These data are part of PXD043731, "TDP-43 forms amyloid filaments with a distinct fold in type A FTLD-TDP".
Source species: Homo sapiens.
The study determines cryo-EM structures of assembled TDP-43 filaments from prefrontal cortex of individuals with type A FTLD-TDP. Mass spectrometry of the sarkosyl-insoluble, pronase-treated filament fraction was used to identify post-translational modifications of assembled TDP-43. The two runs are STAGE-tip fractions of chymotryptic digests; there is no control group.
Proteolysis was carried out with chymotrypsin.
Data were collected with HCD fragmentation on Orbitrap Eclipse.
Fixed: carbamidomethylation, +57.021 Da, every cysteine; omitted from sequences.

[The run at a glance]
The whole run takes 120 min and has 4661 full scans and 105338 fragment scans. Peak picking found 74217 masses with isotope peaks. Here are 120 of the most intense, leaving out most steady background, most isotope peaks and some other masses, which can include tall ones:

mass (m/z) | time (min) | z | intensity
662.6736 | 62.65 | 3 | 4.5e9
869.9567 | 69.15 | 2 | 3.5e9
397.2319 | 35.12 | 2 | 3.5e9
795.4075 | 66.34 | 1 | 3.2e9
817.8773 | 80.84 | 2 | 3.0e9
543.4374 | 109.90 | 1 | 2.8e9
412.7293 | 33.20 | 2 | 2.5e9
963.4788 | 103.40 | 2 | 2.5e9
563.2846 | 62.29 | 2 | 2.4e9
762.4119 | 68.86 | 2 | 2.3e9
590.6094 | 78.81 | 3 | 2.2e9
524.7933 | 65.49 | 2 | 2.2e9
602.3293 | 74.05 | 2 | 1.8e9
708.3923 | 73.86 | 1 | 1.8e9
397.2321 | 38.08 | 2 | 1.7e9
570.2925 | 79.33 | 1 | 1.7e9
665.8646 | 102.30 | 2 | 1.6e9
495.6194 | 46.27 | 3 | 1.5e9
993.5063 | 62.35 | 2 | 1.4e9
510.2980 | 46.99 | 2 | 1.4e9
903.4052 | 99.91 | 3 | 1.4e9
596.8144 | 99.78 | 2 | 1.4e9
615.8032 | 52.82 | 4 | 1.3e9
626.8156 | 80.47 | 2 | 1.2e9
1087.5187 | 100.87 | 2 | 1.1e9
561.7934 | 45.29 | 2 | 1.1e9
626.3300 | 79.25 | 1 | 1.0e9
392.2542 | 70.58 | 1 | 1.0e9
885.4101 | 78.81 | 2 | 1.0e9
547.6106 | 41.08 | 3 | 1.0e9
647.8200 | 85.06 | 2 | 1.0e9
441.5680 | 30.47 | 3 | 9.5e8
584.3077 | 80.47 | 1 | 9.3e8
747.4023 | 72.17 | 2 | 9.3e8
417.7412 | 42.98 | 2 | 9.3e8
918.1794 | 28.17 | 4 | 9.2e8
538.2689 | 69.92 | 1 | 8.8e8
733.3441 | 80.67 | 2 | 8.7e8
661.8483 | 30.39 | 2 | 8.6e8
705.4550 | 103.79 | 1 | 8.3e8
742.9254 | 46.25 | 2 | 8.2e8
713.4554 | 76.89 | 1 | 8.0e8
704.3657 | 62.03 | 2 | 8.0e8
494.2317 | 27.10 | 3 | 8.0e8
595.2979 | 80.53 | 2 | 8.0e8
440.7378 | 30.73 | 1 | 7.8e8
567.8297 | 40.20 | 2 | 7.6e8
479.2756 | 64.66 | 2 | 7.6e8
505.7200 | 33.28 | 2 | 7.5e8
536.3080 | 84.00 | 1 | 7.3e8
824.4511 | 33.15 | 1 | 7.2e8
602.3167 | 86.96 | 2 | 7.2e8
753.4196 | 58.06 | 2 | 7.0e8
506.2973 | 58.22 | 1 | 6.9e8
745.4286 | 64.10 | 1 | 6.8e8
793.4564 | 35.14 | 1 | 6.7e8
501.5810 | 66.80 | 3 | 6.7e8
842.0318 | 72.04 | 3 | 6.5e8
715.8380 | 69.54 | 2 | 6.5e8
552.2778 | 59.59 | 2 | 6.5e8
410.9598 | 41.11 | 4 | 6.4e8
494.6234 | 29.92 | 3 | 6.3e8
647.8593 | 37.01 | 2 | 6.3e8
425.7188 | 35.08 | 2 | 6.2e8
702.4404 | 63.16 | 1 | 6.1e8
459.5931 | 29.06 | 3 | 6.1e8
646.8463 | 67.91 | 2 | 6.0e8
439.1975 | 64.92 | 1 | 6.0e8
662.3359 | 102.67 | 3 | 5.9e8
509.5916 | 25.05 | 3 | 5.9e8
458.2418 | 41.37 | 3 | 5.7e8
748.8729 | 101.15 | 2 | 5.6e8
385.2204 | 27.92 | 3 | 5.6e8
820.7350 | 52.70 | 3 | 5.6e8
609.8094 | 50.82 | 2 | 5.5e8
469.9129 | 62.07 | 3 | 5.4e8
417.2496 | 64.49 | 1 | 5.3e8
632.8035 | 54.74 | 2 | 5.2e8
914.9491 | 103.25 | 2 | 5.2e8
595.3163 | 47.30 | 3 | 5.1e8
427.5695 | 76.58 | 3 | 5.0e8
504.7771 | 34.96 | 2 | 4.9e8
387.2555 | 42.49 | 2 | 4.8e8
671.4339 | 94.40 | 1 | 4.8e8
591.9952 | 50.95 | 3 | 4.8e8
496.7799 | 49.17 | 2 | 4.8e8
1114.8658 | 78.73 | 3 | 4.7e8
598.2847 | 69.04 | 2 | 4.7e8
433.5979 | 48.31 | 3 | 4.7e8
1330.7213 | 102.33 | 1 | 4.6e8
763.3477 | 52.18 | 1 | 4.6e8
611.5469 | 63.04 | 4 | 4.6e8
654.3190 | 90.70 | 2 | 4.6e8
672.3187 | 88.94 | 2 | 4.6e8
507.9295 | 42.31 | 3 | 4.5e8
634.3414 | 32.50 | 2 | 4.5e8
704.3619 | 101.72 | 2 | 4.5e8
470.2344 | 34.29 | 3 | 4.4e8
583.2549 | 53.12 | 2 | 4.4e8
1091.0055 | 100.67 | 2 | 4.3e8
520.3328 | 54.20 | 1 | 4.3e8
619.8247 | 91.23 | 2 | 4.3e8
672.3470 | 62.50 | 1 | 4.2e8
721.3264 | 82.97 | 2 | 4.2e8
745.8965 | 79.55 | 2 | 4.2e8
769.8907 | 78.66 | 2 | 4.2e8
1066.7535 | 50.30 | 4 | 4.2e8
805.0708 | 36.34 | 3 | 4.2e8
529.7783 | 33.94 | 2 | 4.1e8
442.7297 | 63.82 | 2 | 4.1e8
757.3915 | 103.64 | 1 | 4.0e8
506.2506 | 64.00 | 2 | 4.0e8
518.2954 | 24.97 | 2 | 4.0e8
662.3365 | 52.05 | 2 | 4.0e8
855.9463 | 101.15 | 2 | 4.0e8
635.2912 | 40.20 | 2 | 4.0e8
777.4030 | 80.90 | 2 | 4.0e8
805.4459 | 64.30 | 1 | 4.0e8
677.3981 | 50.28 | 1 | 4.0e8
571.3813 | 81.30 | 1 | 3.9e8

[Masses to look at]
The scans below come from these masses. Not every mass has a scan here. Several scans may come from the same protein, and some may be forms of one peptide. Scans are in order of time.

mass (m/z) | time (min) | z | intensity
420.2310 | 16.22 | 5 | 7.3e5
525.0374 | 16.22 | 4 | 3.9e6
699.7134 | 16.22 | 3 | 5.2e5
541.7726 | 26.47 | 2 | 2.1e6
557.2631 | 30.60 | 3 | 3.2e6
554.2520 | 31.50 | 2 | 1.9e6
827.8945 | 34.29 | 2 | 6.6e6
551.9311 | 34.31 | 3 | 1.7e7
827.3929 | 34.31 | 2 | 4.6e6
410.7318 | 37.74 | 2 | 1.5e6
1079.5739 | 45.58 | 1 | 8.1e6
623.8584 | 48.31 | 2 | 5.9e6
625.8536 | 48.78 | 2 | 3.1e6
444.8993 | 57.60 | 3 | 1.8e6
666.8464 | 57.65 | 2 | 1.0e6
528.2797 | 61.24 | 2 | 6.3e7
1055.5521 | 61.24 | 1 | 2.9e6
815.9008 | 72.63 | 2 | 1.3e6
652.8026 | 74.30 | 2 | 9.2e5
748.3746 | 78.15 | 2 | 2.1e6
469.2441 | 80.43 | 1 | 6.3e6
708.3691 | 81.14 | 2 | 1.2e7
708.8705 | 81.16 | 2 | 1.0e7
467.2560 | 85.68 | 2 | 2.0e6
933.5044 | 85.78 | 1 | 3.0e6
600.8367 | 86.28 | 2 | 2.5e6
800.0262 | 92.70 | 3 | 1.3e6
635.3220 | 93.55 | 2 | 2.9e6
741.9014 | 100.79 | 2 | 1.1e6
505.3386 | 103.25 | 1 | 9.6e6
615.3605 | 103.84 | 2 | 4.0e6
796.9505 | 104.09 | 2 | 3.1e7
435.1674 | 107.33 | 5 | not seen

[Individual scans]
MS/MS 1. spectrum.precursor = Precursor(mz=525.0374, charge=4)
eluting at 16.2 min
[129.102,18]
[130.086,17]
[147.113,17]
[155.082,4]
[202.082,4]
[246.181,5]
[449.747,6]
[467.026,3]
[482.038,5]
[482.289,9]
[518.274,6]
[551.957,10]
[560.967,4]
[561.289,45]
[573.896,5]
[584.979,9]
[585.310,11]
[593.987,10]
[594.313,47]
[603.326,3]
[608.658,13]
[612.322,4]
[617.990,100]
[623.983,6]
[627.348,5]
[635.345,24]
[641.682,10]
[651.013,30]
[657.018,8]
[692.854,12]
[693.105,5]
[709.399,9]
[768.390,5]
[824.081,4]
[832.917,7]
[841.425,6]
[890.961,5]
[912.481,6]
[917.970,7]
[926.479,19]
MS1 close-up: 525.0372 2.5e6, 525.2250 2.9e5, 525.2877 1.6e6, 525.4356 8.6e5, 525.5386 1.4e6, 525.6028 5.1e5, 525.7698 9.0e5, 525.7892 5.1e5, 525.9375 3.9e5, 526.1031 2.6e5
Leading candidate: SNVVRARDNARANQEVAVK
Reliability: 90%
Alternatives: none in contention
Assigned peaks: 617.990 [b17^3+] | 594.313 [b16^3+] | 561.289 [b15^3+] | 651.013 [b18^3+] | 926.479 [b17^2+] | 129.102 [y1-18] | 147.113 [y1] | 130.086 [y1-17] | 917.970 [b17-17^2+] | 832.917 [b15-17^2+] | 518.274 [b14^3+] | 841.425 [b15^2+] | 449.747 [b8^2+] | 890.961 [b16^2+] | 246.181 [y2] | 768.390 [b14-17^2+] | 202.082 [b2]

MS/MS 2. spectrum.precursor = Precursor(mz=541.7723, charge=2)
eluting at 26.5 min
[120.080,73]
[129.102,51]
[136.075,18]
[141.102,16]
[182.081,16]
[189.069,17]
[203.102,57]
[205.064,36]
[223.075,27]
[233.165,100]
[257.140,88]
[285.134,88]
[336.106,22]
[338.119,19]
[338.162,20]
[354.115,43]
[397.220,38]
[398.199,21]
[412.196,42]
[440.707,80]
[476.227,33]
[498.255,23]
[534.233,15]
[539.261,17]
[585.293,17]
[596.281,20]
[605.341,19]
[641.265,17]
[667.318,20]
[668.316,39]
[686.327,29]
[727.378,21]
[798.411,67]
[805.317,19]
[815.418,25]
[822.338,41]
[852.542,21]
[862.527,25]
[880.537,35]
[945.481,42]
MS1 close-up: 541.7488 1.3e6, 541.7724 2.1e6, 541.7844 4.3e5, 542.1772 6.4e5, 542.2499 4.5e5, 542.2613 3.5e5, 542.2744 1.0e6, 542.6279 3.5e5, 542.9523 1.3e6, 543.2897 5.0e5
Leading candidate: HFAAASTHGAL
Reliability: 99%
Alternatives: none in contention
Assigned peaks: 257.140 [a2] | 285.134 [b2] | 440.707 [b9^2+] | 120.080 [F immonium] | 798.411 [y9] | 412.196 [b8^2+] | 945.481 [y10] | 668.316 [b7-18] | 397.220 [y4] | 476.227 [b10^2+] | 686.327 [b7] | 727.378 [y8] | 338.162 [b3-18]

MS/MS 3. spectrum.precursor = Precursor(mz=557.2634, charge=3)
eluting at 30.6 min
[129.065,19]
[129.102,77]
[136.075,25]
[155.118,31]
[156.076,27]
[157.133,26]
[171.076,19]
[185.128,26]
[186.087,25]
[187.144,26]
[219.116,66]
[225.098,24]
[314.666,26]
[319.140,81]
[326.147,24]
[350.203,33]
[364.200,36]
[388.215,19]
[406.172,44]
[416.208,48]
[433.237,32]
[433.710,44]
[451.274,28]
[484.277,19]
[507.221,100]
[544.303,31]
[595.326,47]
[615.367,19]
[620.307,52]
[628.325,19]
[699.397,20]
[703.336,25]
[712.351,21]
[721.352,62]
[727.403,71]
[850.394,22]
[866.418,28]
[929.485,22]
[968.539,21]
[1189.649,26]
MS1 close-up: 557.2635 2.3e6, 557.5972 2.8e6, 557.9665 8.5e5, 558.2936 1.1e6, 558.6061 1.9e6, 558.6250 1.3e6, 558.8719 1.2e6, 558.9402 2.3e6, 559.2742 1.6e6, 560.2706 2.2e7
Leading candidate: M(+15.99)VSKTGEAETITSHY
Reliability: 99%
Alternatives: none in contention
Assigned peaks: 507.221 [y4] | 319.140 [y2] | 219.116 [a2] | 721.352 [y6] | 620.307 [b6] | 406.172 [y3] | 136.075 [Y immonium] | 703.336 [y6-18] | 326.147 [TSH internal] | 850.394 [y7]

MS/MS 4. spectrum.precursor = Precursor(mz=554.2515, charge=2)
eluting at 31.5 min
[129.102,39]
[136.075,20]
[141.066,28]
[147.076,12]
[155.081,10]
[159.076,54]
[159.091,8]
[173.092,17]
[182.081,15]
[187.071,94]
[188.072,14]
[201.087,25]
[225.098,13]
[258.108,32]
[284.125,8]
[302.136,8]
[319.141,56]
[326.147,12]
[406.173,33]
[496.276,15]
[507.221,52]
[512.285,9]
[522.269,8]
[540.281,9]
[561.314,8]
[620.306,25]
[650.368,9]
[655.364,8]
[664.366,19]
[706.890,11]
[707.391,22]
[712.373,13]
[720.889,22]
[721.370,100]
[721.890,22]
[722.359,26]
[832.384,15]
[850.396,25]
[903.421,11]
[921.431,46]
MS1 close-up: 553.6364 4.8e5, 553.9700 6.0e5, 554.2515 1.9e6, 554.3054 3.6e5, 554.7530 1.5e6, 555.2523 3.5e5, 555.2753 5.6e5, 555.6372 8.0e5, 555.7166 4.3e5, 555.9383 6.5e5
Compared with scan 3, the neutral mass is about 562.28 Da lighter. Recurring here: that scan's y2, y3, y4 and y7.
Leading candidate: GEAETITSHY
Reliability: 99%
Alternatives: none in contention
Assigned peaks: 187.071 [b2] | 319.141 [y2] | 159.076 [a2] | 507.221 [y4] | 921.431 [y8] | 406.173 [y3] | 258.108 [b3] | 850.396 [y7] | 620.306 [y5] | 201.087 [EA internal] | 136.075 [Y immonium] | 173.092 [EA-28 internal] | 182.081 [y1] | 832.384 [y7-18] | 225.098 [SH internal] | 326.147 [TSH internal] | 903.421 [y8-18] | 302.136 [AET internal] | 284.125 [AET-18 internal]

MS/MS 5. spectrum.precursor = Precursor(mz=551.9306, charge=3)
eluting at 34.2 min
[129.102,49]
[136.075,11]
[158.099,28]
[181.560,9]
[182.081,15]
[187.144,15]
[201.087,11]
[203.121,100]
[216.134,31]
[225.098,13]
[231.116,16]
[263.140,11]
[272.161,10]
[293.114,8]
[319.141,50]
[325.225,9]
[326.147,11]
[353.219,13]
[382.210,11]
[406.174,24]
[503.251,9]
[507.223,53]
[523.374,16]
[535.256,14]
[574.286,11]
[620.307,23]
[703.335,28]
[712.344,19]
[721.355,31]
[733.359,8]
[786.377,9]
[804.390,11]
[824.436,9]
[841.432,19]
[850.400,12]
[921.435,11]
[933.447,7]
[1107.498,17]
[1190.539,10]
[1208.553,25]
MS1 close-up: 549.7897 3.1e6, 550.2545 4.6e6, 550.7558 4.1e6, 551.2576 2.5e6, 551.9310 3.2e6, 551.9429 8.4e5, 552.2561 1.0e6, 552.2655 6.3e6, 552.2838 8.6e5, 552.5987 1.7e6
Relative to scan 3, the neutral mass is about 16.00 Da lighter. Recurring here: that scan's y2, y3, y4, y6 and y7.
Leading candidate: MVSKTGEAETITSHY
Reliability: 99%
Alternatives: none in contention
Assigned peaks: 203.121 [a2] | 507.223 [y4] | 319.141 [y2] | 721.355 [y6] | 216.134 [SK internal] | 703.335 [y6-18] | 1208.553 [y11] | 406.174 [y3] | 620.307 [y5] | 712.344 [y13^2+] | 1107.498 [y10] | 231.116 [b2] | 182.081 [y1] | 225.098 [SH internal] | 850.400 [y7] | 921.435 [y8] | 804.390 [b8] | 136.075 [Y immonium] | 574.286 [b11^2+] | 201.087 [EA internal] | 326.147 [TSH internal] | 1190.539 [y11-18] | 786.377 [b8-18] | 733.359 [b7] | 933.447 [b9]

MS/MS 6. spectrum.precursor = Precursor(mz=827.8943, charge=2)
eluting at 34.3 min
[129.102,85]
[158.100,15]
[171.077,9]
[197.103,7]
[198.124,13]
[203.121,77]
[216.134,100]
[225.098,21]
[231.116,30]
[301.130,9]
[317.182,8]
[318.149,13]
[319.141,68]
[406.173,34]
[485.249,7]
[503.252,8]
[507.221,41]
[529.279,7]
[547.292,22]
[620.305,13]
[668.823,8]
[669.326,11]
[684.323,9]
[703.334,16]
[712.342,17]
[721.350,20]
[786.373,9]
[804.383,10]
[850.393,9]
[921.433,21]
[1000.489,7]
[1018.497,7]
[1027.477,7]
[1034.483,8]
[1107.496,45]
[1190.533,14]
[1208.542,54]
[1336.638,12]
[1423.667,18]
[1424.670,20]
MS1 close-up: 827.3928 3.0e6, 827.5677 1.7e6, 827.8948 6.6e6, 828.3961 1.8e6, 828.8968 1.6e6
Leading candidate: MVSKTGEAETITSHY at M+1
Reliability: 99%
Alternatives: none in contention
Assigned peaks: 216.134 [SK internal] | 203.121 [a2] | 319.141 [y2] | 1208.542 [y11] | 1107.496 [y10] | 507.221 [y4] | 406.173 [y3] | 231.116 [b2] | 547.292 [b5] | 921.433 [y8] | 225.098 [SH internal] | 1424.670 [y13 isotope] | 721.350 [y6] | 1423.667 [y13] | 712.342 [y13^2+] | 1190.533 [y11-18] | 620.305 [y5] | 198.124 [SK-18 internal] | 318.149 [b3] | 1336.638 [y12] | 669.326 [y12^2+ isotope] | 850.393 [y7] | 301.130 [y2-18] | 668.823 [y12^2+] | 317.182 [SKT internal] | 1034.483 [b10] | 197.103 [SH-28 internal] | 529.279 [b5-18]

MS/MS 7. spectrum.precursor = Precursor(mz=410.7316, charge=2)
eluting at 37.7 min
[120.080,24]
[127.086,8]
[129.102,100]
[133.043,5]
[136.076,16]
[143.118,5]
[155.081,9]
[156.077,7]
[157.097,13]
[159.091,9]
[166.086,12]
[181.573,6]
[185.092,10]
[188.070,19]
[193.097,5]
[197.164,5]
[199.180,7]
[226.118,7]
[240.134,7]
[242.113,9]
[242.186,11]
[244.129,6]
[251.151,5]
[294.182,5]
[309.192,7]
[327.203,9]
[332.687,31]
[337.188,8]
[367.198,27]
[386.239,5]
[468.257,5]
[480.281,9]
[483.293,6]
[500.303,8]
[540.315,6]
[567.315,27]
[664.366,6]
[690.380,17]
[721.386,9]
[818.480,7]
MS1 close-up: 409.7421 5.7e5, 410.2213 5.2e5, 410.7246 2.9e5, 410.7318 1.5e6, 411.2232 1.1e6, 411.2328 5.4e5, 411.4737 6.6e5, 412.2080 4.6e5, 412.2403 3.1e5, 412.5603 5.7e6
Leading candidate: VGPSLKGY
Reliability: 99%
Alternatives: none in contention
Assigned peaks: 129.102 [a2] | 332.687 [y6^2+] | 367.198 [y3] | 567.315 [y5] | 136.076 [Y immonium] | 157.097 [b2] | 242.186 [LK internal] | 185.092 [PS internal] | 242.113 [GPS internal] | 721.386 [y7] | 155.081 [GP internal] | 480.281 [y4] | 127.086 [GP-28 internal] | 483.293 [PSLKG internal] | 664.366 [y6] | 386.239 [SLKG internal]

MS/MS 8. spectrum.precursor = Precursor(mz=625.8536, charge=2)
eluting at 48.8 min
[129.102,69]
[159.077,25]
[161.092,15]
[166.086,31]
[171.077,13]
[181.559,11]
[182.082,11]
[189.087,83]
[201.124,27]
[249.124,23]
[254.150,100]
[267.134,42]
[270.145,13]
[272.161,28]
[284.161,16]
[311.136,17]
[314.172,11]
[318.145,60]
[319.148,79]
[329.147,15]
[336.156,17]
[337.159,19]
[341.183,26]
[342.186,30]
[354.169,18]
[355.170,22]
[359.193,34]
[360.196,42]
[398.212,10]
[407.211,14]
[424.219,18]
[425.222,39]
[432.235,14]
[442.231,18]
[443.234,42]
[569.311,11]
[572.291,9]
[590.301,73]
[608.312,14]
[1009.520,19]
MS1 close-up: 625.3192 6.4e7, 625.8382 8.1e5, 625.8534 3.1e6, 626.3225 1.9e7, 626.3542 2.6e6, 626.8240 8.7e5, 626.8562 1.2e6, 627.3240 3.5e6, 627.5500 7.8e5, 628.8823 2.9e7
Leading candidate: IKLEKLGEGTY
Reliability: 65%
Alternatives: none in contention
Assigned peaks: 1009.520 [y9] | 569.311 [y10^2+] | 182.082 [y1]

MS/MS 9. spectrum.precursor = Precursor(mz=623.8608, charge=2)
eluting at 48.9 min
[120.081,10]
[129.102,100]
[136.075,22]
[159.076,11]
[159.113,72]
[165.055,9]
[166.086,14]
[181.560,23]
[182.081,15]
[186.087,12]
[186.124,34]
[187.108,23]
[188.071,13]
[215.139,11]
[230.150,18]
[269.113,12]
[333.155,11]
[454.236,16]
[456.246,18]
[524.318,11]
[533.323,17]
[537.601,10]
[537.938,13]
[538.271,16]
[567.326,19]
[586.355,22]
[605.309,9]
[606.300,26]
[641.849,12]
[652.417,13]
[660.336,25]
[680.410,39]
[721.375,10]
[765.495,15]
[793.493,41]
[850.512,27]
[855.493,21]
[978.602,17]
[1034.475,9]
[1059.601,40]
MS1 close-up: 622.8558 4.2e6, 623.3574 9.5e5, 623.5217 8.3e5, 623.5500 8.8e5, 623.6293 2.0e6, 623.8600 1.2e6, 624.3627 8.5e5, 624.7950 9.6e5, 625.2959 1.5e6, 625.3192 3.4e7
Leading candidate: RAPEIIIGKSY
Reliability: 99%
Alternatives: none in contention
Assigned peaks: 793.493 [b7] | 680.410 [b6] | 850.512 [b8] | 136.075 [Y immonium] | 567.326 [b5] | 978.602 [b9] | 533.323 [b10^2+] | 454.236 [b4] | 765.495 [a7] | 182.081 [y1] | 652.417 [a6] | 269.113 [y2] | 524.318 [b10-18^2+]

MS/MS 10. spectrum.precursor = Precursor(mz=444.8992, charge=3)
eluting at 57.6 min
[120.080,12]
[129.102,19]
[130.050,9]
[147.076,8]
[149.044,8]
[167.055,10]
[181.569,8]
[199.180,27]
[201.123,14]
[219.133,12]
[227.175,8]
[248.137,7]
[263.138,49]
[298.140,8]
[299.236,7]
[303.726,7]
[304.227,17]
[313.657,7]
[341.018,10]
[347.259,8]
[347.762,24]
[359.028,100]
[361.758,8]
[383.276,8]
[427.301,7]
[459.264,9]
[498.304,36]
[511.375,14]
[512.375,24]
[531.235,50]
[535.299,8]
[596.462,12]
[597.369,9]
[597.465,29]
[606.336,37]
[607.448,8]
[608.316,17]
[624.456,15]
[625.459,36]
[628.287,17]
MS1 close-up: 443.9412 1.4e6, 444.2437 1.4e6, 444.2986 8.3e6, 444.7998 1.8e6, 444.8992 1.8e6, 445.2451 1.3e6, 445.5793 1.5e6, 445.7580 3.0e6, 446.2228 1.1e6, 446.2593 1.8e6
Leading candidate: RMAGDPVANVRF
Reliability: 90%
Alternatives: none in contention
Assigned peaks: 531.235 [b5] | 606.336 [y5] | 628.287 [b6] | 120.080 [F immonium] | 535.299 [y4]

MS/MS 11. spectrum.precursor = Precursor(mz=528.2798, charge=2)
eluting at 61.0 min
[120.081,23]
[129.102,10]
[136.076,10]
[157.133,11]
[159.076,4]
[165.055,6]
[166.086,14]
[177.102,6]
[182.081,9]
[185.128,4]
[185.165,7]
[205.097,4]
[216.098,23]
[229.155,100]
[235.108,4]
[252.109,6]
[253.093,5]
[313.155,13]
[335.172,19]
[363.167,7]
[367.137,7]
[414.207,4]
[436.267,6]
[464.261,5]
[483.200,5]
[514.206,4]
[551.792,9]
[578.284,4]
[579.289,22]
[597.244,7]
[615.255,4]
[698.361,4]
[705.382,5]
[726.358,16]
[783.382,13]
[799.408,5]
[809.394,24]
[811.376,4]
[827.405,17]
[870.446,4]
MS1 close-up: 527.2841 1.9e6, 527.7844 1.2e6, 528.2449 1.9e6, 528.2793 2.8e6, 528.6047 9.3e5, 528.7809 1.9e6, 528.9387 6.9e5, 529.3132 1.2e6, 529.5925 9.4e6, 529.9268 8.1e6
Leading candidate: LVNHDFTPL
Reliability: 98%
Alternatives: none in contention
Assigned peaks: 229.155 [y2] | 809.394 [b7-18] | 120.081 [F immonium] | 579.289 [b5] | 827.405 [b7] | 726.358 [b6] | 367.137 [NHD internal] | 185.165 [a2] | 436.267 [a4] | 252.109 [NH internal] | 799.408 [a7] | 464.261 [b4] | 253.093 [HD internal] | 698.361 [a6] | 514.206 [NHDF internal] | 414.207 [b7^2+]

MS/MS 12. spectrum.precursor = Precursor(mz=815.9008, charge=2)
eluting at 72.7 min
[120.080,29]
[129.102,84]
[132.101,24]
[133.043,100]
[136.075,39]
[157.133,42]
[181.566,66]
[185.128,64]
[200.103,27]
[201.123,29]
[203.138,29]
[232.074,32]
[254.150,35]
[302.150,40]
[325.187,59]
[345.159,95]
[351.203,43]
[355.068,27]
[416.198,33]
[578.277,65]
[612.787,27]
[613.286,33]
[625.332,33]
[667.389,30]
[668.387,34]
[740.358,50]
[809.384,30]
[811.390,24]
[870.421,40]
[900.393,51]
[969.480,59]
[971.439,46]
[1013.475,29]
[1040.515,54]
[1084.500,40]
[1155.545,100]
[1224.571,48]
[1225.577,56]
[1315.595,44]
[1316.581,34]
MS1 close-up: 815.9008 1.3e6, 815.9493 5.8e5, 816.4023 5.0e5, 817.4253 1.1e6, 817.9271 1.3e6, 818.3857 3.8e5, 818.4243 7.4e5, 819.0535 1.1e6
Leading candidate: LACAPNKDVADCLAL
Reliability: 99%
Alternatives: none in contention
Assigned peaks: 1155.545 [b11] | 133.043 [C(cam) immonium] | 345.159 [b3] | 578.277 [b11^2+] | 185.128 [b2] | 969.480 [b9] | 1040.515 [b10] | 157.133 [a2] | 870.421 [b8] | 625.332 [PNKDVA internal] | 416.198 [b4] | 203.138 [y2] | 132.101 [y1]

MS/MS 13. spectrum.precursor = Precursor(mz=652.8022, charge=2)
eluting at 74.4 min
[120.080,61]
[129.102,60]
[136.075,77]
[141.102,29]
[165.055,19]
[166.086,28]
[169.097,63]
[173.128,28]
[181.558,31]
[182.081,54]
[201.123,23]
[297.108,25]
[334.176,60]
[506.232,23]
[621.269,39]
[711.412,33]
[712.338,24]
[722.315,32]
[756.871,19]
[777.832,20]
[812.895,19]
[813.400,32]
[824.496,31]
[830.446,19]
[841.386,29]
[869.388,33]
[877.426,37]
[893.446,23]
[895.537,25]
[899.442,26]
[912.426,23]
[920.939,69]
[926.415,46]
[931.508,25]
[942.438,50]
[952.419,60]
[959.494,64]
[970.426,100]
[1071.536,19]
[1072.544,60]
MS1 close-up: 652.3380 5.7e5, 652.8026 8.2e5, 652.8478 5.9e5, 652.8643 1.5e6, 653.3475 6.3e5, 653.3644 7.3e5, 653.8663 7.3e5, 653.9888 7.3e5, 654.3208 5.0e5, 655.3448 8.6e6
Leading candidate: RYADDTFTPAF at M+1
Reliability: 99%
Alternatives: none in contention
Assigned peaks: 970.426 [b8] | 136.075 [Y immonium] | 120.080 [F immonium] | 334.176 [y3] | 952.419 [b8-18] | 621.269 [b5] | 869.388 [b7] | 722.315 [b6] | 841.386 [a7] | 166.086 [y1] | 506.232 [b4]

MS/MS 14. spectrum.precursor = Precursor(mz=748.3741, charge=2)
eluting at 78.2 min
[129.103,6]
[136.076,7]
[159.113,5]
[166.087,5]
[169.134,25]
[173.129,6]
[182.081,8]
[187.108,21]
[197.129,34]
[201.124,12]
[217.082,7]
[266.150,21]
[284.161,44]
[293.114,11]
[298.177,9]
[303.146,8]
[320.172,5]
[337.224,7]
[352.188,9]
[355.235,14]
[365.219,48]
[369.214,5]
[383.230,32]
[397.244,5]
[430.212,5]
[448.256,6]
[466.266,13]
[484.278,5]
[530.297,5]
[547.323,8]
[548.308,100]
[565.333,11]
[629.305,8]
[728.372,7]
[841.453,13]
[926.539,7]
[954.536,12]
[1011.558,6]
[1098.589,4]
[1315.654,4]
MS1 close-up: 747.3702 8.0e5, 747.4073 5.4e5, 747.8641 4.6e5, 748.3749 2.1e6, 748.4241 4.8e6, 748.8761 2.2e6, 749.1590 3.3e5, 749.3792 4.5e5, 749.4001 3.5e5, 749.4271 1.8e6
Leading candidate: YRPPDVLLGSSEY
Reliability: 99%
Alternatives: none in contention
Assigned peaks: 841.453 [b7] | 954.536 [b8] | 293.114 [y2-18] | 303.146 [b2-17] | 182.081 [y1] | 629.305 [b5] | 728.372 [b6] | 926.539 [a8] | 136.076 [Y immonium] | 1011.558 [b9] | 320.172 [b2] | 1098.589 [b10] | 1315.654 [y12-17]

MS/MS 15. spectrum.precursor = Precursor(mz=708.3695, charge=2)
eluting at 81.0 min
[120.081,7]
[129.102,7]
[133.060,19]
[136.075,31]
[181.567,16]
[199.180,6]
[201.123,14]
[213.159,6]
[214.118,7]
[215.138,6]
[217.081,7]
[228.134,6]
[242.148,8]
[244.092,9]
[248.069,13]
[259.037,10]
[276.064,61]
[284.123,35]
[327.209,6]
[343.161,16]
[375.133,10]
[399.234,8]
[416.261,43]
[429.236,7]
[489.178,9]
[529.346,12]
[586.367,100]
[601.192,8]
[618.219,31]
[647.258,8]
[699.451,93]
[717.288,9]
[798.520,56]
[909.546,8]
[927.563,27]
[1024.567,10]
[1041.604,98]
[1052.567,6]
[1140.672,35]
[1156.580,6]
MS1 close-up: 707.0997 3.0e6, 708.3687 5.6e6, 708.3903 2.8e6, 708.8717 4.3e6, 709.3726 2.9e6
Leading candidate: DCVNEVIGIRQL
Reliability: 99%
Alternatives: none in contention
Assigned peaks: 586.367 [y5] | 1041.604 [y9] | 699.451 [y6] | 276.064 [b2] | 798.520 [y7] | 416.261 [y3] | 1140.672 [y10] | 618.219 [b5] | 927.563 [y8] | 343.161 [VNE internal] | 248.069 [a2] | 529.346 [y4] | 375.133 [b3] | 244.092 [NE internal] | 717.288 [b6] | 489.178 [b4] | 399.234 [y3-17] | 601.192 [b5-17] | 242.148 [y2-18] | 909.546 [y8-18] | 214.118 [VN internal] | 1156.580 [b10] | 213.159 [VI internal]

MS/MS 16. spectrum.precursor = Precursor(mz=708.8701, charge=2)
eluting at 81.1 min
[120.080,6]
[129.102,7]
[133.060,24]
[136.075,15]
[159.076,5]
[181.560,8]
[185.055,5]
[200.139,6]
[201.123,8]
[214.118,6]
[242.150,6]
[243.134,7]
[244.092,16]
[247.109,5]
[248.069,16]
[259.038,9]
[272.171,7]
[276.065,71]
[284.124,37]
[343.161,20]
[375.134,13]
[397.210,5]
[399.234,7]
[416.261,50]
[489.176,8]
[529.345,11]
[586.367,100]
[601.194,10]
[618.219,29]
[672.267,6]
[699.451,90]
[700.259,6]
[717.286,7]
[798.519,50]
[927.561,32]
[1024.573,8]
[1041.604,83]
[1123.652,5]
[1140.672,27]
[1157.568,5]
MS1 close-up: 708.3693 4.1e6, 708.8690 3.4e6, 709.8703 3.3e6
Leading candidate: DCVNEVIGIRQL at M+1
Reliability: 99%
Alternatives: none in contention
Assigned peaks: 586.367 [y5] | 699.451 [y6] | 1041.604 [y9] | 276.065 [b2] | 416.261 [y3] | 798.519 [y7] | 927.561 [y8] | 618.219 [b5] | 1140.672 [y10] | 343.161 [VNE internal] | 248.069 [a2] | 244.092 [NE internal] | 375.134 [b3] | 529.345 [y4] | 601.194 [b5-17] | 489.176 [b4] | 1024.573 [y9-17] | 399.234 [y3-17] | 243.134 [y2-17] | 717.286 [b6] | 214.118 [VN internal] | 242.150 [y2-18] | 700.259 [b6-17] | 1123.652 [y10-17]

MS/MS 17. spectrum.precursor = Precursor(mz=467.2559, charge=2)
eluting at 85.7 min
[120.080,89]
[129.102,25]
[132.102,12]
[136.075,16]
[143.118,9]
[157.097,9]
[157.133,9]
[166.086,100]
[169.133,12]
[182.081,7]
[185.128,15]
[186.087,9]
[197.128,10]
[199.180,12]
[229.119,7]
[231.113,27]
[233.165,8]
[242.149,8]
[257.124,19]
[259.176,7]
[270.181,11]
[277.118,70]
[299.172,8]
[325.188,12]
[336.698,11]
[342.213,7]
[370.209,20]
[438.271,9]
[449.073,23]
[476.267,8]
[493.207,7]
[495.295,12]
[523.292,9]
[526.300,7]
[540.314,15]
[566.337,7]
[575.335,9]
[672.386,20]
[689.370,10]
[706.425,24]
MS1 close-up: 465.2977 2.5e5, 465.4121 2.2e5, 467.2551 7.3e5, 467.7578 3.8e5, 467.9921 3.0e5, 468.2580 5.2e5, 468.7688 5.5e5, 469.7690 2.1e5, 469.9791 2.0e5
Leading candidate: LAGQLGVEF
Reliability: 90%
Alternatives: none in contention
Assigned peaks: 166.086 [y1] | 120.080 [F immonium] | 277.118 [y2-18] | 129.102 [GV-28 internal] | 370.209 [b4] | 257.124 [AGQ internal] | 185.128 [b2] | 540.314 [b6] | 270.181 [LGV internal] | 157.097 [GV internal] | 523.292 [b6-17] | 186.087 [GQ internal] | 157.133 [a2] | 242.149 [b3] | 299.172 [GQL internal] | 342.213 [a4] | 229.119 [VE internal]

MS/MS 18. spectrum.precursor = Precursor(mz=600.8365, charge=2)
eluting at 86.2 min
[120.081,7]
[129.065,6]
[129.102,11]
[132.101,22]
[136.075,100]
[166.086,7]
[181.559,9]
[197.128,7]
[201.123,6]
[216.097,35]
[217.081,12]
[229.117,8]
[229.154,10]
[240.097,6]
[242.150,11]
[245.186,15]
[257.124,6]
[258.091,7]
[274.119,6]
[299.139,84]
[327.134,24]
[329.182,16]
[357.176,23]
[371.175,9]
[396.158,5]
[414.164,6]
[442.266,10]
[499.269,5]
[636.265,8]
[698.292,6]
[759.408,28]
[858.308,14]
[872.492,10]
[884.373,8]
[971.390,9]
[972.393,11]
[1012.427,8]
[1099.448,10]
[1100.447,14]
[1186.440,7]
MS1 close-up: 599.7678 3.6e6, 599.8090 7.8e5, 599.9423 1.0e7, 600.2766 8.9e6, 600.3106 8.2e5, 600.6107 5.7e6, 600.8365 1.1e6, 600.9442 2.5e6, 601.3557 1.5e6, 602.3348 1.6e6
Leading candidate: SQILPCIKEL
Reliability: 80%
Alternatives: none in contention
Assigned peaks: 216.097 [b2] | 759.408 [y6] | 132.101 [y1] | 329.182 [b3] | 872.492 [y7] | 442.266 [b4] | 371.175 [LPC internal] | 499.269 [PCIK internal]

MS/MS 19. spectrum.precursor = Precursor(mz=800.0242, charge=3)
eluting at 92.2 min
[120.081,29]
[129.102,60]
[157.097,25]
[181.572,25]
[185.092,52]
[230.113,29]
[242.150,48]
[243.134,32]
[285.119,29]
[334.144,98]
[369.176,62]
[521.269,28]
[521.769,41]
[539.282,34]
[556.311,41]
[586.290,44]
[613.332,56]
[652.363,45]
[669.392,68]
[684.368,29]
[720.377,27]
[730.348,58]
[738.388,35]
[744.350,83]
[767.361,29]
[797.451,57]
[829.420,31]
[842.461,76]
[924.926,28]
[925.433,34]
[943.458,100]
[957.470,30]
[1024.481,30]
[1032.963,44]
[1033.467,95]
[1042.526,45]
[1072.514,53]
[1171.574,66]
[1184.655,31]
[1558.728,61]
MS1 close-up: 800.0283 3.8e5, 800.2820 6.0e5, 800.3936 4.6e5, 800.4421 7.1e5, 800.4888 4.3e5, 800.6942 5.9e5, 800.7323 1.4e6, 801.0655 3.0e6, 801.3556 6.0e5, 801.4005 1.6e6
Leading candidate: ERLVDAICDKMSDSLDTDPSM
Reliability: 90%
Alternatives: none in contention
Assigned peaks: 334.144 [y3] | 1033.467 [b18^2+ isotope] | 797.451 [b7] | 613.332 [b5] | 1072.514 [b9] | 1032.963 [b18^2+] | 925.433 [b16^2+ isotope] | 767.361 [b13^2+] | 684.368 [b6] | 924.926 [b16^2+]

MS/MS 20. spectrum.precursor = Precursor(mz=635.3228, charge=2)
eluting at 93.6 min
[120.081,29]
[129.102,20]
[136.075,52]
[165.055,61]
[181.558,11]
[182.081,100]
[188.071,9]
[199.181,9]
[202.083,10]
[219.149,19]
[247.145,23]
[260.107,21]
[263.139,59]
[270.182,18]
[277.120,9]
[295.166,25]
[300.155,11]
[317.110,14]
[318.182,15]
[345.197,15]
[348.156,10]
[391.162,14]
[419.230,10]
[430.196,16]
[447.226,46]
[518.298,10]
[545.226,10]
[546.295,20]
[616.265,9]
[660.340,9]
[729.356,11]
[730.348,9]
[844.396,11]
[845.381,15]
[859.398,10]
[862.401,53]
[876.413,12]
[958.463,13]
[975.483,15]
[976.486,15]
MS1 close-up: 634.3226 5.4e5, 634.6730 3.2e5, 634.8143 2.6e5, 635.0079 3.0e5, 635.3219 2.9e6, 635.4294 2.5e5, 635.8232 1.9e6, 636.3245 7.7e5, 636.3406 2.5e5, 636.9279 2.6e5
Leading candidate: VFAEVNSDLIY
Reliability: 99%
Alternatives: none in contention
Assigned peaks: 182.081 [y1] | 862.401 [b8] | 136.075 [Y immonium] | 447.226 [b4] | 120.081 [F immonium] | 295.166 [y2] | 247.145 [b2] | 546.295 [b5] | 219.149 [a2] | 430.196 [EVNS internal] | 976.486 [b9 isotope] | 975.483 [b9] | 318.182 [b3] | 845.381 [b8-17] | 317.110 [NSD internal] | 958.463 [b9-17] | 300.155 [AEV internal] | 729.356 [b7-18] | 844.396 [b8-18] | 419.230 [a4] | 348.156 [FAE internal] | 202.083 [NS internal] | 518.298 [a5] | 660.340 [b6] | 730.348 [b7-17]

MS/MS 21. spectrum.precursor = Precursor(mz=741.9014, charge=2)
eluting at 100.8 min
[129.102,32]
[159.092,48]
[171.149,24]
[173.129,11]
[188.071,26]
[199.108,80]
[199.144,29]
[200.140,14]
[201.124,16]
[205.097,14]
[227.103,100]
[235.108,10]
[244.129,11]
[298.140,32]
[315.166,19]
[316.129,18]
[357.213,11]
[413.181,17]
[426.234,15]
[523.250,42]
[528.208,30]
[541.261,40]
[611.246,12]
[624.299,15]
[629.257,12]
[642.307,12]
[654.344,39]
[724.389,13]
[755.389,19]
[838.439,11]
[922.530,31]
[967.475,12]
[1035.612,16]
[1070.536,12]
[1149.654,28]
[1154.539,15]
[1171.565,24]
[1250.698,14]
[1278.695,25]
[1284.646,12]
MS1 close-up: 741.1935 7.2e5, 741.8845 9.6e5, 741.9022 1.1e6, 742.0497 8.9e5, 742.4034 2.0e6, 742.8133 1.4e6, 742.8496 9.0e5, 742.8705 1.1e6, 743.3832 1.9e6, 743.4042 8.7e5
Leading candidate: VVLPREIDLNEW
Reliability: 99%
Alternatives: none in contention
Assigned peaks: 159.092 [W immonium] | 922.530 [b8] | 199.144 [b2] | 1149.654 [b10] | 1278.695 [b11] | 171.149 [a2] | 1171.565 [y9] | 316.129 [y2-18] | 1035.612 [b9] | 1154.539 [y9-17] | 1250.698 [a11] | 205.097 [y1] | 724.389 [PREIDL internal] | 1284.646 [y10]

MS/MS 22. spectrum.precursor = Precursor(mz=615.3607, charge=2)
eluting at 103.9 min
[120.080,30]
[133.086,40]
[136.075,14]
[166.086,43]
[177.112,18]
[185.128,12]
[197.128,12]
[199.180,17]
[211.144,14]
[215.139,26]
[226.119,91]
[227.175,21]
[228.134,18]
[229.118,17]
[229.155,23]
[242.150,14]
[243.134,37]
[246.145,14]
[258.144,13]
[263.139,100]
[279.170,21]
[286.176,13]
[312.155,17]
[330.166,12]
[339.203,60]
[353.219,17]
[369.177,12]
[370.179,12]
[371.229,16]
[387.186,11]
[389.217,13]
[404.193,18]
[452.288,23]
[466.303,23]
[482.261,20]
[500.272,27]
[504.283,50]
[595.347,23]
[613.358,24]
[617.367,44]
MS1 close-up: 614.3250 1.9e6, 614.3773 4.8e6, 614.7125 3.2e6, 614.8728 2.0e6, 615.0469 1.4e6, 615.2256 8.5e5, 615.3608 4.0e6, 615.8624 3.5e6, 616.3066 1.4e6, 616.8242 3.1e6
Leading candidate: LESVAILPQLF
Reliability: 99%
Alternatives: none in contention
Assigned peaks: 339.203 [LPQ internal] | 504.283 [y4] | 617.367 [y5] | 166.086 [y1] | 243.134 [b2] | 120.080 [F immonium] | 500.272 [b5] | 215.139 [a2] | 613.358 [b6] | 452.288 [ILPQ internal] | 595.347 [b6-18] | 279.170 [y2] | 482.261 [b5-18] | 312.155 [b3-18] | 371.229 [SVAI internal] | 389.217 [y3-18] | 258.144 [SVA internal] | 330.166 [b3] | 387.186 [ESVA internal]

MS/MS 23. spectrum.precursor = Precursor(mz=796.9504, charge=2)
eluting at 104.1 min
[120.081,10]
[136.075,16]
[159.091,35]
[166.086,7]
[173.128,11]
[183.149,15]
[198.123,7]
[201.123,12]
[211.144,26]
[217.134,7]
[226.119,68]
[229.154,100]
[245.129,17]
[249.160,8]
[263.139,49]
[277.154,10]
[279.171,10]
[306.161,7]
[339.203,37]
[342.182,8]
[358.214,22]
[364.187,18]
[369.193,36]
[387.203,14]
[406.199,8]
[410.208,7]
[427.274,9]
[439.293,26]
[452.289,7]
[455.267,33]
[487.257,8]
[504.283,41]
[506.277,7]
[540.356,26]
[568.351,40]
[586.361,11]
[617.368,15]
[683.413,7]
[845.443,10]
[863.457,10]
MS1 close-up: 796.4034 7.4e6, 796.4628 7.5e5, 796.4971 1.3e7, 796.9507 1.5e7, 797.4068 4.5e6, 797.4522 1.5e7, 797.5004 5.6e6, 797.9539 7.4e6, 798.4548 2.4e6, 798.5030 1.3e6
Against scan 22, the neutral mass is about 363.18 Da heavier. The peaks in common include scan 22's y1, y2, y4 and y5. Moved by the same mass: scan 22's b5 to 863.457 (b8 here).
Leading candidate: SIYLESVAILPQLF
Reliability: 99%
Alternatives: none in contention
Assigned peaks: 504.283 [y4] | 339.203 [LPQ internal] | 364.187 [b3] | 136.075 [Y immonium] | 617.368 [y5] | 201.123 [b2] | 173.128 [a2] | 279.171 [y2] | 845.443 [b8-18] | 120.081 [F immonium] | 863.457 [b8] | 406.199 [YLE internal] | 487.257 [y4-17] | 452.289 [ILPQ internal] | 166.086 [y1]

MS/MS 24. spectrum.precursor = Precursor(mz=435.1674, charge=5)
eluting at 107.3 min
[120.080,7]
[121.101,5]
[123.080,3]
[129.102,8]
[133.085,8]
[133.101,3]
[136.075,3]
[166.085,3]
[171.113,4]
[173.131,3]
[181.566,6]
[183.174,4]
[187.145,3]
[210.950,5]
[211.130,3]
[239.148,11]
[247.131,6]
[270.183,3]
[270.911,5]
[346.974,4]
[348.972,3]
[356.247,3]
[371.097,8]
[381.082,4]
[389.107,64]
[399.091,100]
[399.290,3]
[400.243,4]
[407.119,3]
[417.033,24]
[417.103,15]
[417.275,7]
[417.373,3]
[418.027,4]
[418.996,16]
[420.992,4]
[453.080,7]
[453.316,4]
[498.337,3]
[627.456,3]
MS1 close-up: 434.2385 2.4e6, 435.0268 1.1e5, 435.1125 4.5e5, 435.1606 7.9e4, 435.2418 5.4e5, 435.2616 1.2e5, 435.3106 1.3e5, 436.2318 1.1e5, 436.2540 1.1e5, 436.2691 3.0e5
Leading candidate: no reliable match

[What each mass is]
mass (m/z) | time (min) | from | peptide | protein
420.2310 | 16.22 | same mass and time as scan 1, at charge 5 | SNVVRARDNARANQEVAVK | PRP4K
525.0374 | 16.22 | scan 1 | SNVVRARDNARANQEVAVK | PRP4K
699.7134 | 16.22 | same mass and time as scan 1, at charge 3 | SNVVRARDNARANQEVAVK | PRP4K
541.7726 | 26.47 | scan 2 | HFAAASTHGAL | ANKRD28 (or a close relative)
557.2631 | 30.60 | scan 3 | M(+15.99)VSKTGEAETITSHY | KDELR1
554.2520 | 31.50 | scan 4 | GEAETITSHY | KDELR1
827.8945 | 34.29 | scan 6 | MVSKTGEAETITSHY at M+1 | KDELR1
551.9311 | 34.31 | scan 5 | MVSKTGEAETITSHY | KDELR1
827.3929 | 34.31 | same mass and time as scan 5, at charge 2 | MVSKTGEAETITSHY | KDELR1
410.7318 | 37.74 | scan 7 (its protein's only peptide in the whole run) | VGPSLKGY | CACNB1 (or a close relative) (rests on one peptide)
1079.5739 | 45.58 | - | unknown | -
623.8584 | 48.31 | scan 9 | RAPEIIIGKSY | PRP4K
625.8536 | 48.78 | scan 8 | IKLEKLGEGTY (uncertain) | CDK17, if the peptide is right
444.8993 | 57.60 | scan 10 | RMAGDPVANVRF | PPP2R1A
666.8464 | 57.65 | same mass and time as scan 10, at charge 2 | RMAGDPVANVRF | PPP2R1A
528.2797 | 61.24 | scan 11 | LVNHDFTPL | KDELR1
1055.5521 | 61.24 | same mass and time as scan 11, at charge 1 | LVNHDFTPL | KDELR1
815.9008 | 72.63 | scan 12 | LACAPNKDVADCLAL | ANKRD28 (or a close relative)
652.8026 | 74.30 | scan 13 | RYADDTFTPAF at M+1 | RAB3B
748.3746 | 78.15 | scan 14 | YRPPDVLLGSSEY | CDK17
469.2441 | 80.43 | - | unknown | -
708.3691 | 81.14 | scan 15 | DCVNEVIGIRQL | PPP2R1A (or a close relative)
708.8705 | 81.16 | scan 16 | DCVNEVIGIRQL at M+1 | PPP2R1A (or a close relative)
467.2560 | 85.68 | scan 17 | LAGQLGVEF | PPP2R1A (or a close relative)
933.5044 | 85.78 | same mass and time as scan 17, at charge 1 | LAGQLGVEF | PPP2R1A (or a close relative)
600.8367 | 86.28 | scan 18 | SQILPCIKEL (uncertain) | PPP2R1A, if the peptide is right
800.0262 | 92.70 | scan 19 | ERLVDAICDKMSDSLDTDPSM | RAB3B
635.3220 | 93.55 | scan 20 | VFAEVNSDLIY | F13A1
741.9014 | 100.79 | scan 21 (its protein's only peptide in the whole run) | VVLPREIDLNEW | MOB2 (rests on one peptide)
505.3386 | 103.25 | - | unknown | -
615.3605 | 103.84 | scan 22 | LESVAILPQLF | KDELR1 (or a close relative)
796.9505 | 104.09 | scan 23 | SIYLESVAILPQLF | KDELR1 (or a close relative)
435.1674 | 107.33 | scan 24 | unknown | -

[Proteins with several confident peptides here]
- Scans 1 and 9: 2 peptides of Serine/threonine-protein kinase PRP4 homolog (PRP4K, Q13523). These scans cover residues 699-717 and 856-866 of its 1007 residues.
- Scans 2 and 12: 2 peptides of Serine/threonine-protein phosphatase 6 regulatory ankyrin repeat subunit A (ANKRD28, O15084). These scans cover residues 277-287 and 964-978 of its 1053 residues. Each could also come from a close relative.
- Scans 3, 4, 5, 6, 11, 22 and 23: 5 peptides of ER lumen protein-retaining receptor 1 (KDELR1, P24390). These scans cover residues 108-116 and 123-151 of its 212 residues. 2 of the peptides could also come from a close relative.
- Scans 10, 15, 16 and 17: 3 peptides of Serine/threonine-protein phosphatase 2A 65 kDa regulatory subunit A alpha isoform (PPP2R1A, P30153). These scans cover residues 389-400, 430-438 and 527-538 of its 589 residues. 2 of the peptides could also come from a close relative. Scan 18 may belong here too.
- Scans 13 and 19: 2 peptides of Ras-related protein Rab-3B (RAB3B, P20337). These scans cover residues 41-51 and 177-197 of its 219 residues.